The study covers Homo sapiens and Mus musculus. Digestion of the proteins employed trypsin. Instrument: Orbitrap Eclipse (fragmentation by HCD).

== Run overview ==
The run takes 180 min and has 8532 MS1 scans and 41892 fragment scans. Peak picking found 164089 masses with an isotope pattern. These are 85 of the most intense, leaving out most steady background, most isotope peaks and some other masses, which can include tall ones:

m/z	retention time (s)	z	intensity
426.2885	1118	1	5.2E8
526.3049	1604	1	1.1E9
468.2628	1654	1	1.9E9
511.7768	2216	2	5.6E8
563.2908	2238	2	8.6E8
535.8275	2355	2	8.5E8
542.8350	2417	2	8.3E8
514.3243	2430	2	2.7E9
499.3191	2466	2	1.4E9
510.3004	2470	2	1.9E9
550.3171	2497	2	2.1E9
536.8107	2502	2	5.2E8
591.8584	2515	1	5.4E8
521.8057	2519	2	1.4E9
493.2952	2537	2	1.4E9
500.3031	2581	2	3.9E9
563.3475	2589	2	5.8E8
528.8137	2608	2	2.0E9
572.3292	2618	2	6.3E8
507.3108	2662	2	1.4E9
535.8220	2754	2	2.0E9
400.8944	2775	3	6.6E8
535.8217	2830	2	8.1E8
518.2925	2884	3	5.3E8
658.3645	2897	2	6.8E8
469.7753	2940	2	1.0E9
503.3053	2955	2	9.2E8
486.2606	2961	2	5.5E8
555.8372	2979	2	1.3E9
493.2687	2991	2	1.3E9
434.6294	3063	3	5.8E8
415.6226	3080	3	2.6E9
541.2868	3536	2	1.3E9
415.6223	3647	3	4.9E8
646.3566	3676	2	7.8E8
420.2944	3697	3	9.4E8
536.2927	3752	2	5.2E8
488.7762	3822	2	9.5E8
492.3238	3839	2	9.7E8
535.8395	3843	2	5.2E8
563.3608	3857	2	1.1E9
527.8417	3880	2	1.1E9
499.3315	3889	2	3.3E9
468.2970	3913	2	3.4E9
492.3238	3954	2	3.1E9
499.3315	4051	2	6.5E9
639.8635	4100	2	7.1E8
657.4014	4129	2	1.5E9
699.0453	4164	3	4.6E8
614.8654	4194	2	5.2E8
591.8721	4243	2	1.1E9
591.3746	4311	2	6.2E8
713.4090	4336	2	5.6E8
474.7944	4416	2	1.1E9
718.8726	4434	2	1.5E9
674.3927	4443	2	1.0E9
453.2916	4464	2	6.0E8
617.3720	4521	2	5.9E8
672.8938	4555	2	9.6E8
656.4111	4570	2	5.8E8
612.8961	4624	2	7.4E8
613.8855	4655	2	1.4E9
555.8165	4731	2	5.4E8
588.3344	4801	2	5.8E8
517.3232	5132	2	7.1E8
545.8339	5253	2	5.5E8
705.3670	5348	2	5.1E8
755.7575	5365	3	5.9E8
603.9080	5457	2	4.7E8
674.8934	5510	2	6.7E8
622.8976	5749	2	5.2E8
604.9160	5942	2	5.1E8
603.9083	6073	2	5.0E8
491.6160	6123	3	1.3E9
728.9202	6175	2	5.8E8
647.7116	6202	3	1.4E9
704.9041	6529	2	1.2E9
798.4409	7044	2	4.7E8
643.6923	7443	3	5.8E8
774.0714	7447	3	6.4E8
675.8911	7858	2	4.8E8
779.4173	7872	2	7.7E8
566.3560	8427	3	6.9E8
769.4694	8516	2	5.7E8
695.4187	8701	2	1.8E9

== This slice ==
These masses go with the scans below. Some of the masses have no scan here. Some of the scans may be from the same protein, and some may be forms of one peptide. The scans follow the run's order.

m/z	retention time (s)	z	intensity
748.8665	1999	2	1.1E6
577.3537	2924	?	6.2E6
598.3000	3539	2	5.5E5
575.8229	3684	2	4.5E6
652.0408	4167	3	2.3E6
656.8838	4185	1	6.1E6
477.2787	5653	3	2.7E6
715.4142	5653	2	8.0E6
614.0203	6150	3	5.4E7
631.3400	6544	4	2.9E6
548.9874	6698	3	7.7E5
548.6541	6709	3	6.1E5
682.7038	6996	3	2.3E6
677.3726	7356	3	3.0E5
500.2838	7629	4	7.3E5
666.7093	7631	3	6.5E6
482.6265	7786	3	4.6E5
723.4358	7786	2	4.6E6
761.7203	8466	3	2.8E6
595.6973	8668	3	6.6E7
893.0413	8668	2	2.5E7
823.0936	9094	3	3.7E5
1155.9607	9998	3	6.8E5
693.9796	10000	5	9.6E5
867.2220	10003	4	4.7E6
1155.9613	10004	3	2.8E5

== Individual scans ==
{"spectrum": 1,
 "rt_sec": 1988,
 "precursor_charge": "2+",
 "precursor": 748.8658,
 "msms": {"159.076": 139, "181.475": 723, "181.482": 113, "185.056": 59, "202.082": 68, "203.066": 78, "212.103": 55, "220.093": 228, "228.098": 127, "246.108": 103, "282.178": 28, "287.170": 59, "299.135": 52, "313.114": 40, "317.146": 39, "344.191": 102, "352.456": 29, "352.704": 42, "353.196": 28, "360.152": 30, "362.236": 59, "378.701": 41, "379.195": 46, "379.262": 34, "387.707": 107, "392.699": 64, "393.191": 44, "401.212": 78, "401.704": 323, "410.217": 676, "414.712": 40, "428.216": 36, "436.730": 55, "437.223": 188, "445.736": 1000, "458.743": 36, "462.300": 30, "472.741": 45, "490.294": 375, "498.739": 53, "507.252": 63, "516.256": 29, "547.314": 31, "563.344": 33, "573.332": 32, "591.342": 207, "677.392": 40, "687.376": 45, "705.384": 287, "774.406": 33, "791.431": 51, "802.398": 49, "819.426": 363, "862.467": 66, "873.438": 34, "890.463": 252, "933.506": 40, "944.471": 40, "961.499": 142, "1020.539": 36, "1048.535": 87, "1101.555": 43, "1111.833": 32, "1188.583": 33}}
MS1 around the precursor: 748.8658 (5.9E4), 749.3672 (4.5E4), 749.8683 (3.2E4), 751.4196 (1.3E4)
Assigned peaks: 220.093: y2+ +SN, 362.236: b1+ +(tmtpro)-G, 490.294: b2+ +Q, 591.342: b3+ +T, 705.384: b4+ +N, 819.426: b5+ +N, 890.463: b6+ +A, 961.499: b7+ +A, 1048.535: b8+ +S, 202.082: y2-H2O+, 203.066: y2-NH3+, 360.152: y4-H2O+, 573.332: b3-H2O+, 687.376: b4-H2O+, 802.398: b5-NH3+, 873.438: b6-NH3+, 944.471: b7-NH3+, 1101.555: b9-H2O+, 1188.583: b10-H2O+, 462.300: a2+, 563.344: a3+, 677.392: a4+, 791.431: a5+, 862.467: a6+, 933.506: a7+, 1020.539: a8+, 228.098: SAS-H2O internal, 246.108: SAS internal, 317.146: ASAS internal
Hits:
1) (tmtpro)-GQTNNAASASASN, 99%
Protein: Glycogen synthase kinase-3 beta (Gsk3b, Q9WV60)

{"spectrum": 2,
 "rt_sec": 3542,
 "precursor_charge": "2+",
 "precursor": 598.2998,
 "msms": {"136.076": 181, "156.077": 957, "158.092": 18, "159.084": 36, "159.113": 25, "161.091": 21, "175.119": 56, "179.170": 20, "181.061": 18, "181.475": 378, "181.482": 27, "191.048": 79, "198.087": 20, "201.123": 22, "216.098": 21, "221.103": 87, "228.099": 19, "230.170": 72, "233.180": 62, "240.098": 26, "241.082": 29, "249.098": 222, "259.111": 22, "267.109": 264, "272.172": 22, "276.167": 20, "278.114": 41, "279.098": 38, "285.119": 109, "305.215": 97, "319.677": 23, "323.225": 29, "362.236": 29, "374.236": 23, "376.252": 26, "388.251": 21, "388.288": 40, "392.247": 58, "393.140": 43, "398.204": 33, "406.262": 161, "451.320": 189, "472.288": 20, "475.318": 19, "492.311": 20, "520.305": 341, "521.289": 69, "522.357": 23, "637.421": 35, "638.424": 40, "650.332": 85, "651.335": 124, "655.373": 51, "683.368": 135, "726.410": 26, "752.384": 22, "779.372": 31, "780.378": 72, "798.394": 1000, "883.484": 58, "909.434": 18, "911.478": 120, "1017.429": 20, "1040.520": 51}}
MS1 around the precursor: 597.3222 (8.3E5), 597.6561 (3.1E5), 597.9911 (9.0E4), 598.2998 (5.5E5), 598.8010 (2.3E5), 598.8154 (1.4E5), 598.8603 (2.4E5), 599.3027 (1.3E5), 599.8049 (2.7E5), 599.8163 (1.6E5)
Assigned peaks: 156.077: y1+ +H, 285.119: y2+ +E, 398.204: y3+ +I, 406.262: b1+ +(tmtpro)-T, 520.305: b2+ +N, 683.368: b3+ +Y, 798.394: b4+ +D, 911.478: b5+ +I, 1040.520: b6+ +E, 267.109: y2-H2O+, 780.378: b4-H2O+, 492.311: a2+, 655.373: a3+, 883.484: a5+, 278.114: NY internal, 279.098: YD internal, 393.140: NYD internal, 136.076: Imm-Y, 305.215: whole tag
Hits:
1) (tmtpro)-TNYDIEH, 98%
Protein: Annexin A6 (Anxa6, P14824)

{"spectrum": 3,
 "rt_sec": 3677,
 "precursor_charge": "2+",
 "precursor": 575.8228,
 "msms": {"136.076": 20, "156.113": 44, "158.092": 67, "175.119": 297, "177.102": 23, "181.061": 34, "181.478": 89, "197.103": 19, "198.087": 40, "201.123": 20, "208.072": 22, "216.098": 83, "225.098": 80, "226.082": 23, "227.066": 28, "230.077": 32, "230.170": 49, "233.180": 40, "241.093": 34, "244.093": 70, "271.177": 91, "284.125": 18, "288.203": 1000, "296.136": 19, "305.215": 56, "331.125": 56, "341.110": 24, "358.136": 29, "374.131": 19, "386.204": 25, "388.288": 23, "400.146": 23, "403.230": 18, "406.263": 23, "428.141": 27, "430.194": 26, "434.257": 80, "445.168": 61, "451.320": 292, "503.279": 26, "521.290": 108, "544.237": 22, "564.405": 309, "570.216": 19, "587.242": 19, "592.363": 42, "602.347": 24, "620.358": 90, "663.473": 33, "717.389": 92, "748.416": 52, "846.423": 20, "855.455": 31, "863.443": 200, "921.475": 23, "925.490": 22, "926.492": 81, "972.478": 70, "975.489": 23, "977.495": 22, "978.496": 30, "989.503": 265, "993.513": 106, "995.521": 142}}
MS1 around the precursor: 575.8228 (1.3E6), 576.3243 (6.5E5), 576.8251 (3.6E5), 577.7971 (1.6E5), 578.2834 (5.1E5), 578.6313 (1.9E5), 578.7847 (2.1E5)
Assigned peaks: 175.119: y1+ +R, 288.203: y2+ +L, 403.230: y3+ +D, 717.389: y6+ +SVQ, 434.257: b1+ +(tmtpro)-E, 521.290: b2+ +S, 620.358: b3+ +V, 748.416: b4+ +Q, 863.443: b5+ +D, 158.092: y1-NH3+, 271.177: y2-NH3+, 386.204: y3-NH3+, 503.279: b2-H2O+, 602.347: b3-H2O+, 846.423: b5-NH3+, 406.263: a1+, 592.363: a3+, 216.098: QD-CO internal, 244.093: QD internal, 430.194: SVQD internal, 305.215: whole tag
Hits:
1) (tmtpro)-ESVQDLR, 99%
Protein: V-type proton ATPase subunit H (Atp6v1h, A0A0A6YWP6)

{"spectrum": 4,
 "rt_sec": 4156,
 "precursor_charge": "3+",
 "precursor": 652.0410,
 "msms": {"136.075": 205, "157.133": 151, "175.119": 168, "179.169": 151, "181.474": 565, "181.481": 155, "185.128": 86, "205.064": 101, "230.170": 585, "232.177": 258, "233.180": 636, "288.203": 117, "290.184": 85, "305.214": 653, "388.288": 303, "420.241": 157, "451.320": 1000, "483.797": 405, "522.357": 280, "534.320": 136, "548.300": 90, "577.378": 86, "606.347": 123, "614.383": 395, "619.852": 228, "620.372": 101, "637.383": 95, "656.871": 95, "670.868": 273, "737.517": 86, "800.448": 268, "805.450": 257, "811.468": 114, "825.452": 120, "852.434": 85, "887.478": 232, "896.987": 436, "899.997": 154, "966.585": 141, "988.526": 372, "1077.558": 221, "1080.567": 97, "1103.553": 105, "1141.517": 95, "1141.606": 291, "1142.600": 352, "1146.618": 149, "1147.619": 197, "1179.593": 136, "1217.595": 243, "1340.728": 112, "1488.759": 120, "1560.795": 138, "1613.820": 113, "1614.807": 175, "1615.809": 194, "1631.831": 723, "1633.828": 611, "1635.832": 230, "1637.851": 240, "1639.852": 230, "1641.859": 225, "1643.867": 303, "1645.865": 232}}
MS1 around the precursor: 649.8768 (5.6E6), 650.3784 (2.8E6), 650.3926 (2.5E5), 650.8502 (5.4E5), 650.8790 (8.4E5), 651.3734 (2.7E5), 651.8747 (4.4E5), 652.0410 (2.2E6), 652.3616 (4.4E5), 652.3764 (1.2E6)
Assigned peaks: 451.320: y1+ +K(tmtpro), 614.383: y2+ +Y, 800.448: y4+ +GE, 887.478: y5+ +S, 988.526: y6+ +T, 1103.553: y7+ +D, 1217.595: y8+ +N, 737.517: b1+ +(tmtpro)-K(tmtpro), 966.585: b3+ +ND, 483.797: b3++, 534.320: b4++ +T, 606.347: b6++ +SG, 1340.728: b7+ +E, 670.868: b7++, 136.075: Imm-Y, 305.214: whole tag
Hits:
1) (tmtpro)-K(tmtpro)NDTSGEYK(tmtpro), 99%
Protein: Annexin A6 (Anxa6, P14824)

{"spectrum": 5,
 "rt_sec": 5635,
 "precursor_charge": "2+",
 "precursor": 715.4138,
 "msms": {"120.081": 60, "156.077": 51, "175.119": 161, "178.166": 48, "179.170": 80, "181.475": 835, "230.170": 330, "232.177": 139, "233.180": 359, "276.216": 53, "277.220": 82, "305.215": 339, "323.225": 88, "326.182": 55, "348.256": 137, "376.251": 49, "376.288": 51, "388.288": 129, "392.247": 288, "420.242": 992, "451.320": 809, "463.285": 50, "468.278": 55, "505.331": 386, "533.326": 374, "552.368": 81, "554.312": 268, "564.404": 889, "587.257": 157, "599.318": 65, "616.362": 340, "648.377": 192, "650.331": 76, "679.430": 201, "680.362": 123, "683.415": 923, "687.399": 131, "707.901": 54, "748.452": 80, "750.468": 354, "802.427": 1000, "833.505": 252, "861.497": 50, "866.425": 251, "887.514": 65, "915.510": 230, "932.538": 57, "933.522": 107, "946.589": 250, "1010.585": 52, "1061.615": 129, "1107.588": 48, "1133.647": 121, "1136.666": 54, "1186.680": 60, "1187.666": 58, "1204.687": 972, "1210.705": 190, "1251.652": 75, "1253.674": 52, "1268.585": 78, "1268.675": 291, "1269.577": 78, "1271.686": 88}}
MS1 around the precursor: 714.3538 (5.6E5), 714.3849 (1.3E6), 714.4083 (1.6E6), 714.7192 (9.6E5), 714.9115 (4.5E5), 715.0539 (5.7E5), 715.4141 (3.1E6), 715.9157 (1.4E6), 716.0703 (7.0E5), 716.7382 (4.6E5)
Assigned peaks: 451.320: y1+ +K(tmtpro), 564.404: y2+ +L, 679.430: y3+ +D, 750.468: y4+ +A, 1010.585: y6+ +LM(ox), 420.242: b1+ +(tmtpro)-D, 533.326: b2+ +L, 680.362: b3+ +M(ox), 866.425: b5+ +AD, 833.505: y5-CH4SO+, 946.589: y6-CH4SO+, 616.362: b3-CH4SO+, 687.399: b4-CH4SO+, 802.427: b5-CH4SO+, 915.510: b6-CH4SO+, 392.247: a1+, 505.331: a2+, 683.415: precursor-CH4SO++, 305.215: whole tag
Hits:
1) (tmtpro)-DLM(ox)ADLK(tmtpro), 99%
Protein: Annexin A6 (Anxa6, P14824)

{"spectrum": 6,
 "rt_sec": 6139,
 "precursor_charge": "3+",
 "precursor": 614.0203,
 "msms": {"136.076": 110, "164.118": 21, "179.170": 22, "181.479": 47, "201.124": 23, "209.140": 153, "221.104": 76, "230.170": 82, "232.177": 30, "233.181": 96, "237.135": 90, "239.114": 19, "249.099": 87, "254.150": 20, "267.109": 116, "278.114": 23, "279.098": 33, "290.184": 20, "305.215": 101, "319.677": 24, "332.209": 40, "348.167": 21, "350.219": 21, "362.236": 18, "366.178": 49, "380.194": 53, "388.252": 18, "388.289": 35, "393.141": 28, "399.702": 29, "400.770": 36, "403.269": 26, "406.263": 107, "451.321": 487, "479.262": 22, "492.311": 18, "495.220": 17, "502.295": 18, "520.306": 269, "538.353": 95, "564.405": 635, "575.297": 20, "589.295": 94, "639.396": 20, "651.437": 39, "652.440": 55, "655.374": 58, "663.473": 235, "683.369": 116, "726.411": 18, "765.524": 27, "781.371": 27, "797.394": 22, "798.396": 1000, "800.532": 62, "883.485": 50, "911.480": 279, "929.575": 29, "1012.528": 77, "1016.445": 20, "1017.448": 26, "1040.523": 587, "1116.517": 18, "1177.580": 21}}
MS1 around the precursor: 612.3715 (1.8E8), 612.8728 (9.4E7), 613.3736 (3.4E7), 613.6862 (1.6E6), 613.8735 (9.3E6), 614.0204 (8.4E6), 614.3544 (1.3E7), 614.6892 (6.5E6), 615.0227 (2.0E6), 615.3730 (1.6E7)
Compared with scan 2, the neutral mass is about 644.45 Da heavier. The peaks in common include that scan's b1+, b2+, b3+, b4+, b5+ and b6+. Moved by the same mass: scan 2's y1+ to 800.532 (y4+ here), y2+ to 929.575 (y5+ here).
Assigned peaks: 451.321: y1+ +K(tmtpro), 564.405: y2+ +I, 663.473: y3+ +V, 800.532: y4+ +H, 400.770: y4++, 929.575: y5+ +E, 406.263: b1+ +(tmtpro)-T, 520.306: b2+ +N, 683.369: b3+ +Y, 798.396: b4+ +D, 911.480: b5+ +I, 1040.523: b6+ +E, 1177.580: b7+ +H, 589.295: b7++, 502.295: b2-H2O+, 781.371: b4-NH3+, 492.311: a2+, 655.374: a3+, 883.485: a5+, 1012.528: a6+, 209.140: HV-CO internal, 237.135: HV internal, 239.114: EH-CO internal, 249.099: EH-H2O internal, 267.109: EH internal, 278.114: NY internal, 279.098: YD internal, 348.167: EHV-H2O internal, 350.219: HVI internal, 366.178: EHV internal, 380.194: IEH internal, 393.141: NYD internal, 479.262: IEHV internal, 495.220: DIEH internal, 136.076: Imm-Y, 305.215: whole tag
Hits:
1) (tmtpro)-TNYDIEHVIK(tmtpro), 99%
Protein: Annexin A6 (Anxa6, P14824)

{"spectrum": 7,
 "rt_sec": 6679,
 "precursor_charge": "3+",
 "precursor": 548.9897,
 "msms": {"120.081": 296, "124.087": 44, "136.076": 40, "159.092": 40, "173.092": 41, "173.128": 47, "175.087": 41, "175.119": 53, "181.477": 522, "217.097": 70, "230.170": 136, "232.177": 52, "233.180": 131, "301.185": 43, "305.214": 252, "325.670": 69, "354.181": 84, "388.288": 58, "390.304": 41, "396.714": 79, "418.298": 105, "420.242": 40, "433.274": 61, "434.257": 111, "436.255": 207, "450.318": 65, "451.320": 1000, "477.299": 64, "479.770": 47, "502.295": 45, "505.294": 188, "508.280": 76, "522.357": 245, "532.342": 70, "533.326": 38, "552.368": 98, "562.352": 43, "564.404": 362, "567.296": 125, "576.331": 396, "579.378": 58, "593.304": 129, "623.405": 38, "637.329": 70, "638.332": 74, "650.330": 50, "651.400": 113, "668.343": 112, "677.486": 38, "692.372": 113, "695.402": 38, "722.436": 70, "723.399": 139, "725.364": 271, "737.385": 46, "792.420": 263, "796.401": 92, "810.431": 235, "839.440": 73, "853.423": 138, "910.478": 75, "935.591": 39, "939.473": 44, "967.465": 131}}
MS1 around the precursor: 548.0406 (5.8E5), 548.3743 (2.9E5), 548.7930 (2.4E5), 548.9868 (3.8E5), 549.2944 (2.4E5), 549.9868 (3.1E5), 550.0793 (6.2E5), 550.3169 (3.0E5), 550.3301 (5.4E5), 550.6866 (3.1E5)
Assigned peaks: 451.320: y1+ +K(tmtpro), 564.404: y2+ +L, 677.486: y3+ +I, 436.255: b1+ +(tmtpro)-M, 567.296: b2+ +M, 668.343: b3+ +T, 725.364: b4+ +G, 796.401: b5+ +A, 853.423: b6+ +G, 967.465: b7+ +N, 650.330: b3-H2O+, 939.473: a7+, 305.214: whole tag
Hits:
1) (tmtpro)-MMTGAGNILK(tmtpro) as its M+1 isotope, 99%
Protein: Sodium/calcium exchanger 3 (Slc8a3, S4R2P9)

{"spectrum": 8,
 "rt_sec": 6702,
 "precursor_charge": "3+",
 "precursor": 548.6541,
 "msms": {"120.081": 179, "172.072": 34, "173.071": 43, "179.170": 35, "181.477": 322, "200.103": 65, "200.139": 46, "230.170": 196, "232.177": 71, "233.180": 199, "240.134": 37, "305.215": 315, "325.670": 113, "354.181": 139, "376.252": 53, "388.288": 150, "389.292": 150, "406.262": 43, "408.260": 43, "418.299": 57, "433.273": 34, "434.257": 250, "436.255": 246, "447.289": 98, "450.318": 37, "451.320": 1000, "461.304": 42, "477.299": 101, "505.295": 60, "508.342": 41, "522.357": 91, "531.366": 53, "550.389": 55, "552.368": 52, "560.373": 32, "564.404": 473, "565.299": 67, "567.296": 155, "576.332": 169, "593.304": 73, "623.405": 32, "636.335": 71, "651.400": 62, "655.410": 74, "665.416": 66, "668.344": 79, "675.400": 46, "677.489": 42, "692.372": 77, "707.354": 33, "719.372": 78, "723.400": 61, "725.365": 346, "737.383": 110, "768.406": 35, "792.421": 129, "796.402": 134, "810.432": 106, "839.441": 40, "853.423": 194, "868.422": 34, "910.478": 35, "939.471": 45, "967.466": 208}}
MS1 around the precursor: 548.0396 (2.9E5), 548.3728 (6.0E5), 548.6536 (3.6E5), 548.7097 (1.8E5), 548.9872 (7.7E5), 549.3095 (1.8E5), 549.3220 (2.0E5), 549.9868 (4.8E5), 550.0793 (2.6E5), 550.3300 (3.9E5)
Assigned peaks: 451.320: y1+ +K(tmtpro), 564.404: y2+ +L, 677.489: y3+ +I, 436.255: b1+ +(tmtpro)-M, 567.296: b2+ +M, 668.344: b3+ +T, 725.365: b4+ +G, 796.402: b5+ +A, 853.423: b6+ +G, 967.466: b7+ +N, 707.354: b4-H2O+, 408.260: a1+, 768.406: a5+, 939.471: a7+, 305.215: whole tag
Hits:
1) (tmtpro)-MMTGAGNILK(tmtpro), 99%
Protein: Sodium/calcium exchanger 3 (Slc8a3, S4R2P9)

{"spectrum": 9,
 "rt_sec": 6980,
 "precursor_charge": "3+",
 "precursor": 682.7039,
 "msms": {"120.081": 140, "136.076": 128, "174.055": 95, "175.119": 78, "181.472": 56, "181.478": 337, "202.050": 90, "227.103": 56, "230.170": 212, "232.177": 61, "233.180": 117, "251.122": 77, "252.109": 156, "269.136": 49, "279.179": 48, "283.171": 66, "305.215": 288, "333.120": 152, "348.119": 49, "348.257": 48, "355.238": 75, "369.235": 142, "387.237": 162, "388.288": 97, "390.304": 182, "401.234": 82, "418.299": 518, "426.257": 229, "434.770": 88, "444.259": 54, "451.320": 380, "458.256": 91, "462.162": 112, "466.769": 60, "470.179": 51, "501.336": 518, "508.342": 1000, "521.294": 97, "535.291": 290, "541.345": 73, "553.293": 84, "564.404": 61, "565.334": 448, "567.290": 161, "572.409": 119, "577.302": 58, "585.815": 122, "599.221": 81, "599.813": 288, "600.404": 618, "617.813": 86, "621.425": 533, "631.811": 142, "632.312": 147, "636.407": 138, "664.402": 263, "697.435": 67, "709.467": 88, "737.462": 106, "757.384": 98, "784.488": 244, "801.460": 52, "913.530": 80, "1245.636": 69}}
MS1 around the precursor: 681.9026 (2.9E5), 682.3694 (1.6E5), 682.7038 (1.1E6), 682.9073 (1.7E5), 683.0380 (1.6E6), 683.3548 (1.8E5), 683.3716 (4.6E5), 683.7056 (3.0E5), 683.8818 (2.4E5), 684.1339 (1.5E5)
Assigned peaks: 451.320: y1+ +K(tmtpro), 508.342: y2+ +G, 621.425: y3+ +L, 784.488: y4+ +Y, 913.530: y5+ +E, 1245.636: y7+ +NW(diox), 418.299: b1+ +(tmtpro)-L, 565.334: b2+ +M(ox), 664.402: b3+ +V, 801.460: b4+ +H, 401.234: b4++, 458.256: b5++ +N, 567.290: b6++ +W(diox), 631.811: b7++ +E, 501.336: b2-CH4SO+, 600.404: b3-CH4SO+, 737.462: b4-CH4SO+, 390.304: a1+, 636.407: a3+, 252.109: HN internal, 333.120: NW(diox) internal, 348.119: W(diox)E internal, 462.162: NW(diox)E internal, 470.179: HNW(diox) internal, 599.221: HNW(diox)E internal, 136.076: Imm-Y, 305.215: whole tag, 632.312: b7++ 13C
Hits:
1) (tmtpro)-LM(ox)VHNW(diox)EYLGK(tmtpro), 90%
Protein: V-type proton ATPase subunit H (Atp6v1h, A0A0A6YWP6)

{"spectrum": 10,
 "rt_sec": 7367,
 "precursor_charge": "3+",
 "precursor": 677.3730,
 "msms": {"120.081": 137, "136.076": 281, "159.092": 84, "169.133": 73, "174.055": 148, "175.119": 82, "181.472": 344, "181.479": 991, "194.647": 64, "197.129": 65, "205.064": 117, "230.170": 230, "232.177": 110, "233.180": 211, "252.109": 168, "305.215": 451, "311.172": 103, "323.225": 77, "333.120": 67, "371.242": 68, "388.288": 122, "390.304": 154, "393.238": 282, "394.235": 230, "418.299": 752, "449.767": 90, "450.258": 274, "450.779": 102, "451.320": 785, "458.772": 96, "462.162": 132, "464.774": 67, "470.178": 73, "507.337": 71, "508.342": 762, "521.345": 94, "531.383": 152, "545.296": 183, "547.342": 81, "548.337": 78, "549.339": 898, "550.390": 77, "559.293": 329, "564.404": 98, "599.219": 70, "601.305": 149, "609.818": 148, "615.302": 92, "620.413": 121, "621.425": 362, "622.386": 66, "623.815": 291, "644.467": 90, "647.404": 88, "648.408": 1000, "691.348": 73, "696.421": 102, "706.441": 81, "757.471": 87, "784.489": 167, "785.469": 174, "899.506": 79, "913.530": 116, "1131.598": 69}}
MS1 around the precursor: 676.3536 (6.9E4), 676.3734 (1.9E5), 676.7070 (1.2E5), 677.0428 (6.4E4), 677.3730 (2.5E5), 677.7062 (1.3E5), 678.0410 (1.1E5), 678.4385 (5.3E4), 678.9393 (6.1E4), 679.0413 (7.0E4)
Against scan 9, this peptide measures about 15.99 Da lighter. The peaks in common include that scan's b1+, y1+, y2+, y3+, y4+ and y5+. Shifted by that mass, divided by the ion's charge: that scan's b2+ to 549.339, b3+ to 648.408, b4+ to 785.469, b4++ to 393.238, b5++ to 450.258.
Assigned peaks: 451.320: y1+ +K(tmtpro), 508.342: y2+ +G, 621.425: y3+ +L, 784.489: y4+ +Y, 913.530: y5+ +E, 1131.598: y6+ +W(diox), 418.299: b1+ +(tmtpro)-L, 549.339: b2+ +M, 648.408: b3+ +V, 785.469: b4+ +H, 393.238: b4++, 899.506: b5+ +N, 450.258: b5++, 559.293: b6++ +W(diox), 623.815: b7++ +E, 615.302: b7-NH3++, 390.304: a1+, 521.345: a2+, 620.413: a3+, 757.471: a4+, 252.109: HN internal, 333.120: NW(diox) internal, 462.162: NW(diox)E internal, 470.178: HNW(diox) internal, 599.219: HNW(diox)E internal, 136.076: Imm-Y, 159.092: Imm-W, 305.215: whole tag
Hits:
1) (tmtpro)-LMVHNW(diox)EYLGK(tmtpro), 90%
Protein: V-type proton ATPase subunit H (Atp6v1h, A0A0A6YWP6)

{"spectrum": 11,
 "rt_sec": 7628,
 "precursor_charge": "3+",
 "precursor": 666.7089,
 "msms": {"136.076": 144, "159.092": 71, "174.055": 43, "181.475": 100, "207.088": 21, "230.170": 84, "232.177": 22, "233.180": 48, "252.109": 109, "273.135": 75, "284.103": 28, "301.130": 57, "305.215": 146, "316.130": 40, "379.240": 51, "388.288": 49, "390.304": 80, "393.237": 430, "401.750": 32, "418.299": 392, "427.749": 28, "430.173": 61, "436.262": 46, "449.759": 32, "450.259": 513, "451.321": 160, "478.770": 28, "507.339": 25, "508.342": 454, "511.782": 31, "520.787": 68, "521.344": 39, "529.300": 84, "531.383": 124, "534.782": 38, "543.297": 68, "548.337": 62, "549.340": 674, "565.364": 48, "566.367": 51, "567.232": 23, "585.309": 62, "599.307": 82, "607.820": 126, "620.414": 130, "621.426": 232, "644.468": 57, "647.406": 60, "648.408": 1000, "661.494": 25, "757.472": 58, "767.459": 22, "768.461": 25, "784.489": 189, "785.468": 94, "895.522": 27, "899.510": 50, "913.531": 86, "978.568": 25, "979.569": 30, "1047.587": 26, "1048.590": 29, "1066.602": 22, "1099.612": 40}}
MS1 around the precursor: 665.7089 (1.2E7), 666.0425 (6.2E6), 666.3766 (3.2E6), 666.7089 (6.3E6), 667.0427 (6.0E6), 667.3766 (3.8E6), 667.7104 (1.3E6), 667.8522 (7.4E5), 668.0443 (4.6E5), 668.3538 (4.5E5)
Against scan 10, the neutral mass is about 31.99 Da lighter. The peaks in common include that scan's b4++, b5+, b5++, y1+, y2+, y3+, y4+ and y5+. Moved by the same mass, divided by the ion's charge: that scan's b6++ to 543.297, b7++ to 607.820, y6+ to 1099.612.
Assigned peaks: 451.321: y1+ +K(tmtpro), 508.342: y2+ +G, 621.426: y3+ +L, 784.489: y4+ +Y, 913.531: y5+ +E, 1099.612: y6+ +W, 418.299: b1+ +(tmtpro)-L, 549.340: b2+ +M, 648.408: b3+ +V, 785.468: b4+ +H, 393.237: b4++, 899.510: b5+ +N, 450.259: b5++, 543.297: b6++ +W, 607.820: b7++ +E, 895.522: y5-H2O+, 767.459: b4-H2O+, 534.782: b6-NH3++, 599.307: b7-NH3++, 390.304: a1+, 521.344: a2+, 620.414: a3+, 757.472: a4+, 252.109: HN internal, 273.135: NW-CO internal, 301.130: NW internal, 316.130: WE internal, 430.173: NWE internal, 567.232: HNWE internal, 136.076: Imm-Y, 159.092: Imm-W, 305.215: whole tag
Hits:
1) (tmtpro)-LMVHNWEYLGK(tmtpro), 99%
Protein: V-type proton ATPase subunit H (Atp6v1h, A0A0A6YWP6)

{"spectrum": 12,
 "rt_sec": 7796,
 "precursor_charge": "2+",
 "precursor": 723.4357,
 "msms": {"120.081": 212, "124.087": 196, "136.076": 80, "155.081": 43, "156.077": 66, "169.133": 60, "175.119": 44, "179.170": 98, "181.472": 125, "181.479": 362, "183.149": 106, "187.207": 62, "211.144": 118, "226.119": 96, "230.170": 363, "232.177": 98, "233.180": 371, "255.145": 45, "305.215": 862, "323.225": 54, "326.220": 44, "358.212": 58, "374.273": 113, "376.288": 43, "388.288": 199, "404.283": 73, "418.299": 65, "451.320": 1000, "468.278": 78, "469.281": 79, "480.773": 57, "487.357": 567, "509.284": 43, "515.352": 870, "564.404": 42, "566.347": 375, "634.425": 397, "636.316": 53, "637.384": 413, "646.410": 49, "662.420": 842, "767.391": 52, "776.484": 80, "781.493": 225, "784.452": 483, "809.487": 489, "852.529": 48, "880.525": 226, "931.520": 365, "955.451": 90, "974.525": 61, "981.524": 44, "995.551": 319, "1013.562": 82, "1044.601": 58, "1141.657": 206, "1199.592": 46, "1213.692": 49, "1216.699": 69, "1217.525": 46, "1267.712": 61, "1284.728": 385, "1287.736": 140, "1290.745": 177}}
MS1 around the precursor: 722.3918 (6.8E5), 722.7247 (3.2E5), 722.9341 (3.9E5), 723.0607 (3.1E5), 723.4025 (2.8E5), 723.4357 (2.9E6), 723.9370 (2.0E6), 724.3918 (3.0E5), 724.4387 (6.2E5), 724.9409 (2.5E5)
Assigned peaks: 451.320: y1+ +K(tmtpro), 566.347: y2+ +D, 637.384: y3+ +A, 784.452: y4+ +F, 931.520: y5+ +F, 1044.601: y6+ +L, 515.352: b2+ +(tmtpro)-PL, 662.420: b3+ +F, 809.487: b4+ +F, 880.525: b5+ +A, 995.551: b6+ +D, 374.273: a1+, 487.357: a2+, 634.425: a3+, 781.493: a4+, 852.529: a5+, 120.081: Imm-F, 305.215: whole tag
Hits:
1) (tmtpro)-PLFFADK(tmtpro), 99%
Protein: Annexin A6 (Anxa6, P14824)

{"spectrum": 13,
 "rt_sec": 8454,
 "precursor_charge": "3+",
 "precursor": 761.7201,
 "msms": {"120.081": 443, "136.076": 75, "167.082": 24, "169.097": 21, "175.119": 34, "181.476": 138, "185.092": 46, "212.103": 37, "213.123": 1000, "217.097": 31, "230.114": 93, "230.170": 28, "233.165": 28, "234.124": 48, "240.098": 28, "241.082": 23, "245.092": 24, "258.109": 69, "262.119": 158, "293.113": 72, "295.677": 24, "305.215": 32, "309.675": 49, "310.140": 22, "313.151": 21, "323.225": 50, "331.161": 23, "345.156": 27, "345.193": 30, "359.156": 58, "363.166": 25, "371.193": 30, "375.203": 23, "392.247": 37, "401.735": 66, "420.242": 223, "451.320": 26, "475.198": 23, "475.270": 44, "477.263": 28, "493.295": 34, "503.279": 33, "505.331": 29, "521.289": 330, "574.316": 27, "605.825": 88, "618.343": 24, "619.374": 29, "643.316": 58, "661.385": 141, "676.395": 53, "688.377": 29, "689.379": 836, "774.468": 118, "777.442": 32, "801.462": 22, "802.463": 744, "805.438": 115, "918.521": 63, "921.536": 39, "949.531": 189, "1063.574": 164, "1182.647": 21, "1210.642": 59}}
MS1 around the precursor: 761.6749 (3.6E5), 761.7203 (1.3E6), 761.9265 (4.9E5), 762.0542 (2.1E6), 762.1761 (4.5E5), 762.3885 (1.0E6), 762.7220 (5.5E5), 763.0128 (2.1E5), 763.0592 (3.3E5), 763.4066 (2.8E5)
Assigned peaks: 213.123: y2+ +PP, 420.242: b1+ +(tmtpro)-D, 521.289: b2+ +T, 618.343: b3+ +P, 689.379: b4+ +A, 802.463: b5+ +L, 949.531: b6+ +F, 1063.574: b7+ +N, 1210.642: b8+ +F, 310.140: y3-NH3+, 503.279: b2-H2O+, 392.247: a1+, 493.295: a2+, 661.385: a4+, 774.468: a5+, 921.536: a6+, 1182.647: a8+, 169.097: PA internal, 212.103: NP internal, 230.114: TQ internal, 234.124: FN-CO internal, 240.098: QE-H2O internal, 258.109: QE internal, 262.119: FN internal, 313.151: TTQ-H2O internal, 331.161: TTQ internal, 345.156: NFT-H2O internal, 359.156: TQE internal, 363.166: NFT internal, 371.193: QEL internal, 375.203: LFN internal, 120.081: Imm-F, 305.215: whole tag
Hits:
1) (tmtpro)-DTPALFNFTTQELSSNPP, 99%
Protein: Glycogen synthase kinase-3 beta (Gsk3b, Q9WV60)

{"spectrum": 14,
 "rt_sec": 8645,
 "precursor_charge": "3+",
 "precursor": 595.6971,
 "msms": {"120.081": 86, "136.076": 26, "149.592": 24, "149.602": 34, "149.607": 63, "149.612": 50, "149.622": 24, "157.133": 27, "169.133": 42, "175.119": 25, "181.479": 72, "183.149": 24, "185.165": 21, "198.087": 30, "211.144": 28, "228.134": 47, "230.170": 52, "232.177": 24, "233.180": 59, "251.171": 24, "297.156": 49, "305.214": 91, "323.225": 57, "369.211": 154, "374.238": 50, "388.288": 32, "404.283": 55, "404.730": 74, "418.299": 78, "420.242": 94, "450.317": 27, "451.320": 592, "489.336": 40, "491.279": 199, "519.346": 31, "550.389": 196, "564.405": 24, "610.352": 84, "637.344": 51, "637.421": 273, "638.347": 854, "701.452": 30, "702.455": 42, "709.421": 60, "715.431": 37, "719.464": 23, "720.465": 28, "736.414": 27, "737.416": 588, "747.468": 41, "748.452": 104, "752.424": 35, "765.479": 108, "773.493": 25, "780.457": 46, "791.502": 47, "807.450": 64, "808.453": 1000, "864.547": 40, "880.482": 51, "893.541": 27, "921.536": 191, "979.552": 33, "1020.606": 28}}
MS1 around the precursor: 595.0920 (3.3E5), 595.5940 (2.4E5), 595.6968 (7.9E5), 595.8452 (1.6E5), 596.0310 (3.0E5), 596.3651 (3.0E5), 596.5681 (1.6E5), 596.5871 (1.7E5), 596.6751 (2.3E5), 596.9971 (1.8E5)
Assigned peaks: 451.320: y1+ +K(tmtpro), 550.389: y2+ +V, 637.421: y3+ +S, 765.479: y4+ +Q, 864.547: y5+ +V, 420.242: b1+ +(tmtpro)-D, 491.279: b2+ +A, 638.347: b3+ +F, 737.416: b4+ +V, 808.453: b5+ +A, 921.536: b6+ +I, 1020.606: b7+ +V, 747.468: y4-H2O+, 748.452: y4-NH3+, 374.238: y4-H2O++, 610.352: a3+, 709.421: a4+, 780.457: a5+, 893.541: a6+, 228.134: VQ internal, 120.081: Imm-F, 305.214: whole tag
Hits:
1) (tmtpro)-DAFVAIVQSVK(tmtpro), 99%
Protein: Annexin A6 (Anxa6, P14824)

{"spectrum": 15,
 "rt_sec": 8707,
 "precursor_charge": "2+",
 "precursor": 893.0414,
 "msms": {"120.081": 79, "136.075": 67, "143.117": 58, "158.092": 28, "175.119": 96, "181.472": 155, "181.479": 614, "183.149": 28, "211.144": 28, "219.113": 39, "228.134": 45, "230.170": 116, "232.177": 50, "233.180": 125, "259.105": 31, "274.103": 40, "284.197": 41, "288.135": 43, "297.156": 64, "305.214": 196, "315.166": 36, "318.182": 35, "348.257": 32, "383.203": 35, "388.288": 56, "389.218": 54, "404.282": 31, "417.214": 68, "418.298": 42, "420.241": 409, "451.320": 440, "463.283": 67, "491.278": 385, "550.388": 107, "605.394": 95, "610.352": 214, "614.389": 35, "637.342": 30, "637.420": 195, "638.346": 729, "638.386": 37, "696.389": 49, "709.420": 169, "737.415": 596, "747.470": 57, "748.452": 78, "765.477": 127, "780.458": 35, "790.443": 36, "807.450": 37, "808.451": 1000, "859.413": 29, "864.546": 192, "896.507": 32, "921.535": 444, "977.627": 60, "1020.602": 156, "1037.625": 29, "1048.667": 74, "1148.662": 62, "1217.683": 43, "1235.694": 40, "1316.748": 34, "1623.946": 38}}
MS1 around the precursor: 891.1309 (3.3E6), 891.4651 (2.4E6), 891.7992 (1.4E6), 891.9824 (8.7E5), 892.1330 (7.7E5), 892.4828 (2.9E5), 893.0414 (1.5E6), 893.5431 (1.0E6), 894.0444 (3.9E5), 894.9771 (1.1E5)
The same neutral mass as scan 14, in a different charge state. Recurring here: that scan's b5+, b6+, b7+, y1+, y2+, y3+, y4+ and y5+.
Assigned peaks: 451.320: y1+ +K(tmtpro), 550.388: y2+ +V, 637.420: y3+ +S, 765.477: y4+ +Q, 864.546: y5+ +V, 977.627: y6+ +I, 1048.667: y7+ +A, 420.241: b1+ +(tmtpro)-D, 491.278: b2+ +A, 638.346: b3+ +F, 737.415: b4+ +V, 808.451: b5+ +A, 921.535: b6+ +I, 1020.602: b7+ +V, 1148.662: b8+ +Q, 1235.694: b9+ +S, 747.470: y4-H2O+, 748.452: y4-NH3+, 790.443: b5-H2O+, 1217.683: b9-H2O+, 1316.748: b10-H2O+, 463.283: a2+, 610.352: a3+, 709.420: a4+, 780.458: a5+, 219.113: AF internal, 228.134: VQ internal, 284.197: VAI internal, 297.156: VQS-H2O internal, 315.166: VQS internal, 318.182: AFV internal, 389.218: AFVA internal, 120.081: Imm-F, 305.214: whole tag
Hits:
1) (tmtpro)-DAFVAIVQSVK(tmtpro), 99%
Protein: Annexin A6 (Anxa6, P14824)

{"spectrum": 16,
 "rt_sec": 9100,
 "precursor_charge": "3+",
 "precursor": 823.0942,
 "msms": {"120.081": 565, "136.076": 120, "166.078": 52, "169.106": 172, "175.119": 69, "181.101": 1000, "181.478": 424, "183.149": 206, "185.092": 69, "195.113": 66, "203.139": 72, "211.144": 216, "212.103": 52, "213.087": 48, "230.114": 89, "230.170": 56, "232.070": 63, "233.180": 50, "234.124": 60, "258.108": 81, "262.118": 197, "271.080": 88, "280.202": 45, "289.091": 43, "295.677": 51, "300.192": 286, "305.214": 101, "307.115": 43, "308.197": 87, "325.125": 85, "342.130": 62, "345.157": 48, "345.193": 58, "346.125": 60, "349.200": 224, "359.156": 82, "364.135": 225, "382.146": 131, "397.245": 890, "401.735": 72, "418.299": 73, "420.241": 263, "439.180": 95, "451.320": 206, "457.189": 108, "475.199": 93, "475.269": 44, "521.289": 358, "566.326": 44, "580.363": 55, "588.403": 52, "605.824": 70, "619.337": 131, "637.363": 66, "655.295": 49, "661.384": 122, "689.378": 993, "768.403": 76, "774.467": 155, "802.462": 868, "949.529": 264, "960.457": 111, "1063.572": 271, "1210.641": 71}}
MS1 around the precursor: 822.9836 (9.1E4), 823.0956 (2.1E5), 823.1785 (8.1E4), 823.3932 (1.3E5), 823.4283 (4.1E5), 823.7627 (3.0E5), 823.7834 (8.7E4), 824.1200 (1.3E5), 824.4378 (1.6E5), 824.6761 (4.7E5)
Against scan 13, the neutral mass is about 184.12 Da heavier. Recurring here: that scan's b1+, b2+, b4+, b5+, b6+, b7+ and b8+. Shifted by that mass: that scan's y2+ to 397.245 (y4+ here).
Assigned peaks: 203.139: y2+ +LA, 300.192: y3+ +P, 397.245: y4+ +P, 420.241: b1+ +(tmtpro)-D, 521.289: b2+ +T, 689.378: b4+ +PA, 802.462: b5+ +L, 949.529: b6+ +F, 1063.572: b7+ +N, 1210.641: b8+ +F, 661.384: a4+, 774.467: a5+, 183.149: PL-CO internal, 195.113: PP internal, 211.144: PL internal, 212.103: NP internal, 230.114: TQ internal, 234.124: FN-CO internal, 258.108: QE internal, 262.118: FN internal, 308.197: PPL internal, 359.156: TQE internal, 120.081: Imm-F, 305.214: whole tag
Hits:
1) (tmtpro)-DTPALFNFTTQELSSNPPLA, 99%
Protein: Glycogen synthase kinase-3 beta (Gsk3b, Q9WV60)

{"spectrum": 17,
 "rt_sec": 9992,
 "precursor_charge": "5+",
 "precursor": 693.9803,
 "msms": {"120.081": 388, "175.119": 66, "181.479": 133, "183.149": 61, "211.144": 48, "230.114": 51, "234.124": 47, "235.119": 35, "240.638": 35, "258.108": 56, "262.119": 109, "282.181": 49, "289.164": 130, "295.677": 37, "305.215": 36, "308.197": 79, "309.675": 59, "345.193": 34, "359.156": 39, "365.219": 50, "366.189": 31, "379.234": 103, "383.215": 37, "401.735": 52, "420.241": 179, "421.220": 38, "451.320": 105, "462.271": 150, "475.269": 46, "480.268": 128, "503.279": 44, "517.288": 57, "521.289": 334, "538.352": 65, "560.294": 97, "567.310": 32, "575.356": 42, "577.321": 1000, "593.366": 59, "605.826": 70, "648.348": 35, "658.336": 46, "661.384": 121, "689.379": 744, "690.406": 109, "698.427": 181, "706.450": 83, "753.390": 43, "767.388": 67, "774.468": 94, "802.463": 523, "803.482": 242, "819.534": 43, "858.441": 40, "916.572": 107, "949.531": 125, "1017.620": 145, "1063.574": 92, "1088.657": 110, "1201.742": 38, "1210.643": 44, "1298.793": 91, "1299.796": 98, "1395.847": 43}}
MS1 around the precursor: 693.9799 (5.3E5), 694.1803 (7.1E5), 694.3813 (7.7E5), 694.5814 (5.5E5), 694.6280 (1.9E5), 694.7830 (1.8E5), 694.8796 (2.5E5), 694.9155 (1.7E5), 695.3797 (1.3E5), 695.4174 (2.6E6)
Relative to scan 16, the neutral mass is about 998.60 Da heavier. The peaks in common include scan 16's b1+, b2+, b4+, b5+, b6+, b7+ and b8+. Moved by the same mass: scan 16's y2+ to 1201.742 (y11+ here), y3+ to 1298.793 (y12+ here), y4+ to 1395.847 (y13+ here).
Assigned peaks: 175.119: y1+ +R, 383.215: y3+ +HA, 480.268: y4+ +P, 240.638: y4++, 577.321: y5+ +P, 289.164: y5++, 690.406: y6+ +I, 803.482: y7+ +L, 916.572: y8+ +I, 1017.620: y9+ +T, 1088.657: y10+ +A, 1201.742: y11+ +L, 1298.793: y12+ +P, 1395.847: y13+ +P, 698.427: y13++, 420.241: b1+ +(tmtpro)-D, 521.289: b2+ +T, 689.379: b4+ +PA, 802.463: b5+ +L, 949.531: b6+ +F, 1063.574: b7+ +N, 1210.643: b8+ +F, 366.189: y3-NH3+, 560.294: y5-NH3+, 503.279: b2-H2O+, 661.384: a4+, 774.468: a5+, 183.149: PL-CO internal, 211.144: PL internal, 230.114: TQ internal, 234.124: FN-CO internal, 235.119: PH internal, 258.108: QE internal, 262.119: FN internal, 282.181: PAL internal, 308.197: PPL internal, 359.156: TQE internal, 379.234: PPLA internal, 593.366: PPLATI internal, 120.081: Imm-F, 305.215: whole tag, 1299.796: y12+ 13C
Hits:
1) (tmtpro)-DTPALFNFTTQELSSNPPLATILIPPHAR, 99%
Protein: Glycogen synthase kinase-3 beta (Gsk3b, Q9WV60)

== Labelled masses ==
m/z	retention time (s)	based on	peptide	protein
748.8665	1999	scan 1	(tmtpro)-GQTNNAASASASN	Gsk3b
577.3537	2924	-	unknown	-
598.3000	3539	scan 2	(tmtpro)-TNYDIEH	Anxa6
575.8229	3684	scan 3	(tmtpro)-ESVQDLR	Atp6v1h
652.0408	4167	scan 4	(tmtpro)-K(tmtpro)NDTSGEYK(tmtpro)	Anxa6
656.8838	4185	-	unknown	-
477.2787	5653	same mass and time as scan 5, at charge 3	(tmtpro)-DLM(ox)ADLK(tmtpro)	Anxa6
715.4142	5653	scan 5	(tmtpro)-DLM(ox)ADLK(tmtpro)	Anxa6
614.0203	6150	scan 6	(tmtpro)-TNYDIEHVIK(tmtpro)	Anxa6
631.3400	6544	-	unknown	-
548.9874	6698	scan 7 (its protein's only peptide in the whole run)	(tmtpro)-MMTGAGNILK(tmtpro) as its M+1 isotope	Slc8a3 (rests on one peptide)
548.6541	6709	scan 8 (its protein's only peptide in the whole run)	(tmtpro)-MMTGAGNILK(tmtpro)	Slc8a3 (rests on one peptide)
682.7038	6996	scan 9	(tmtpro)-LM(ox)VHNW(diox)EYLGK(tmtpro)	Atp6v1h
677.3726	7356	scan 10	(tmtpro)-LMVHNW(diox)EYLGK(tmtpro)	Atp6v1h
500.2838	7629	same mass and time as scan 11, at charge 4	(tmtpro)-LMVHNWEYLGK(tmtpro)	Atp6v1h
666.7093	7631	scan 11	(tmtpro)-LMVHNWEYLGK(tmtpro)	Atp6v1h
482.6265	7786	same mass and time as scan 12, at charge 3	(tmtpro)-PLFFADK(tmtpro)	Anxa6
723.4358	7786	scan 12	(tmtpro)-PLFFADK(tmtpro)	Anxa6
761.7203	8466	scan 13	(tmtpro)-DTPALFNFTTQELSSNPP	Gsk3b
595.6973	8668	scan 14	(tmtpro)-DAFVAIVQSVK(tmtpro)	Anxa6
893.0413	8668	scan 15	(tmtpro)-DAFVAIVQSVK(tmtpro)	Anxa6
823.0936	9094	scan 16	(tmtpro)-DTPALFNFTTQELSSNPPLA	Gsk3b
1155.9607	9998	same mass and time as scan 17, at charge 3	(tmtpro)-DTPALFNFTTQELSSNPPLATILIPPHAR	Gsk3b
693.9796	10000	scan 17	(tmtpro)-DTPALFNFTTQELSSNPPLATILIPPHAR	Gsk3b
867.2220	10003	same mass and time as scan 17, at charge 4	(tmtpro)-DTPALFNFTTQELSSNPPLATILIPPHAR	Gsk3b
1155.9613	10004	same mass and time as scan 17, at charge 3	(tmtpro)-DTPALFNFTTQELSSNPPLATILIPPHAR	Gsk3b

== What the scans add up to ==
- Scans 1, 13, 16 and 17: 4 peptides of Glycogen synthase kinase-3 beta (Gsk3b, Q9WV60). These scans cover residues 355-383 and 406-418 of its 420 residues.
- Scans 2, 4, 5, 6, 12, 14 and 15: 6 peptides of Annexin A6 (Anxa6, P14824). These scans cover residues 306-314, 412-418, 570-579, 588-598 and 601-607 of its 673 residues.
- Scans 3, 9, 10 and 11: 2 peptides of V-type proton ATPase subunit H (Atp6v1h, A0A0A6YWP6). These scans cover residues 344-350 and 417-427 of its 441 residues.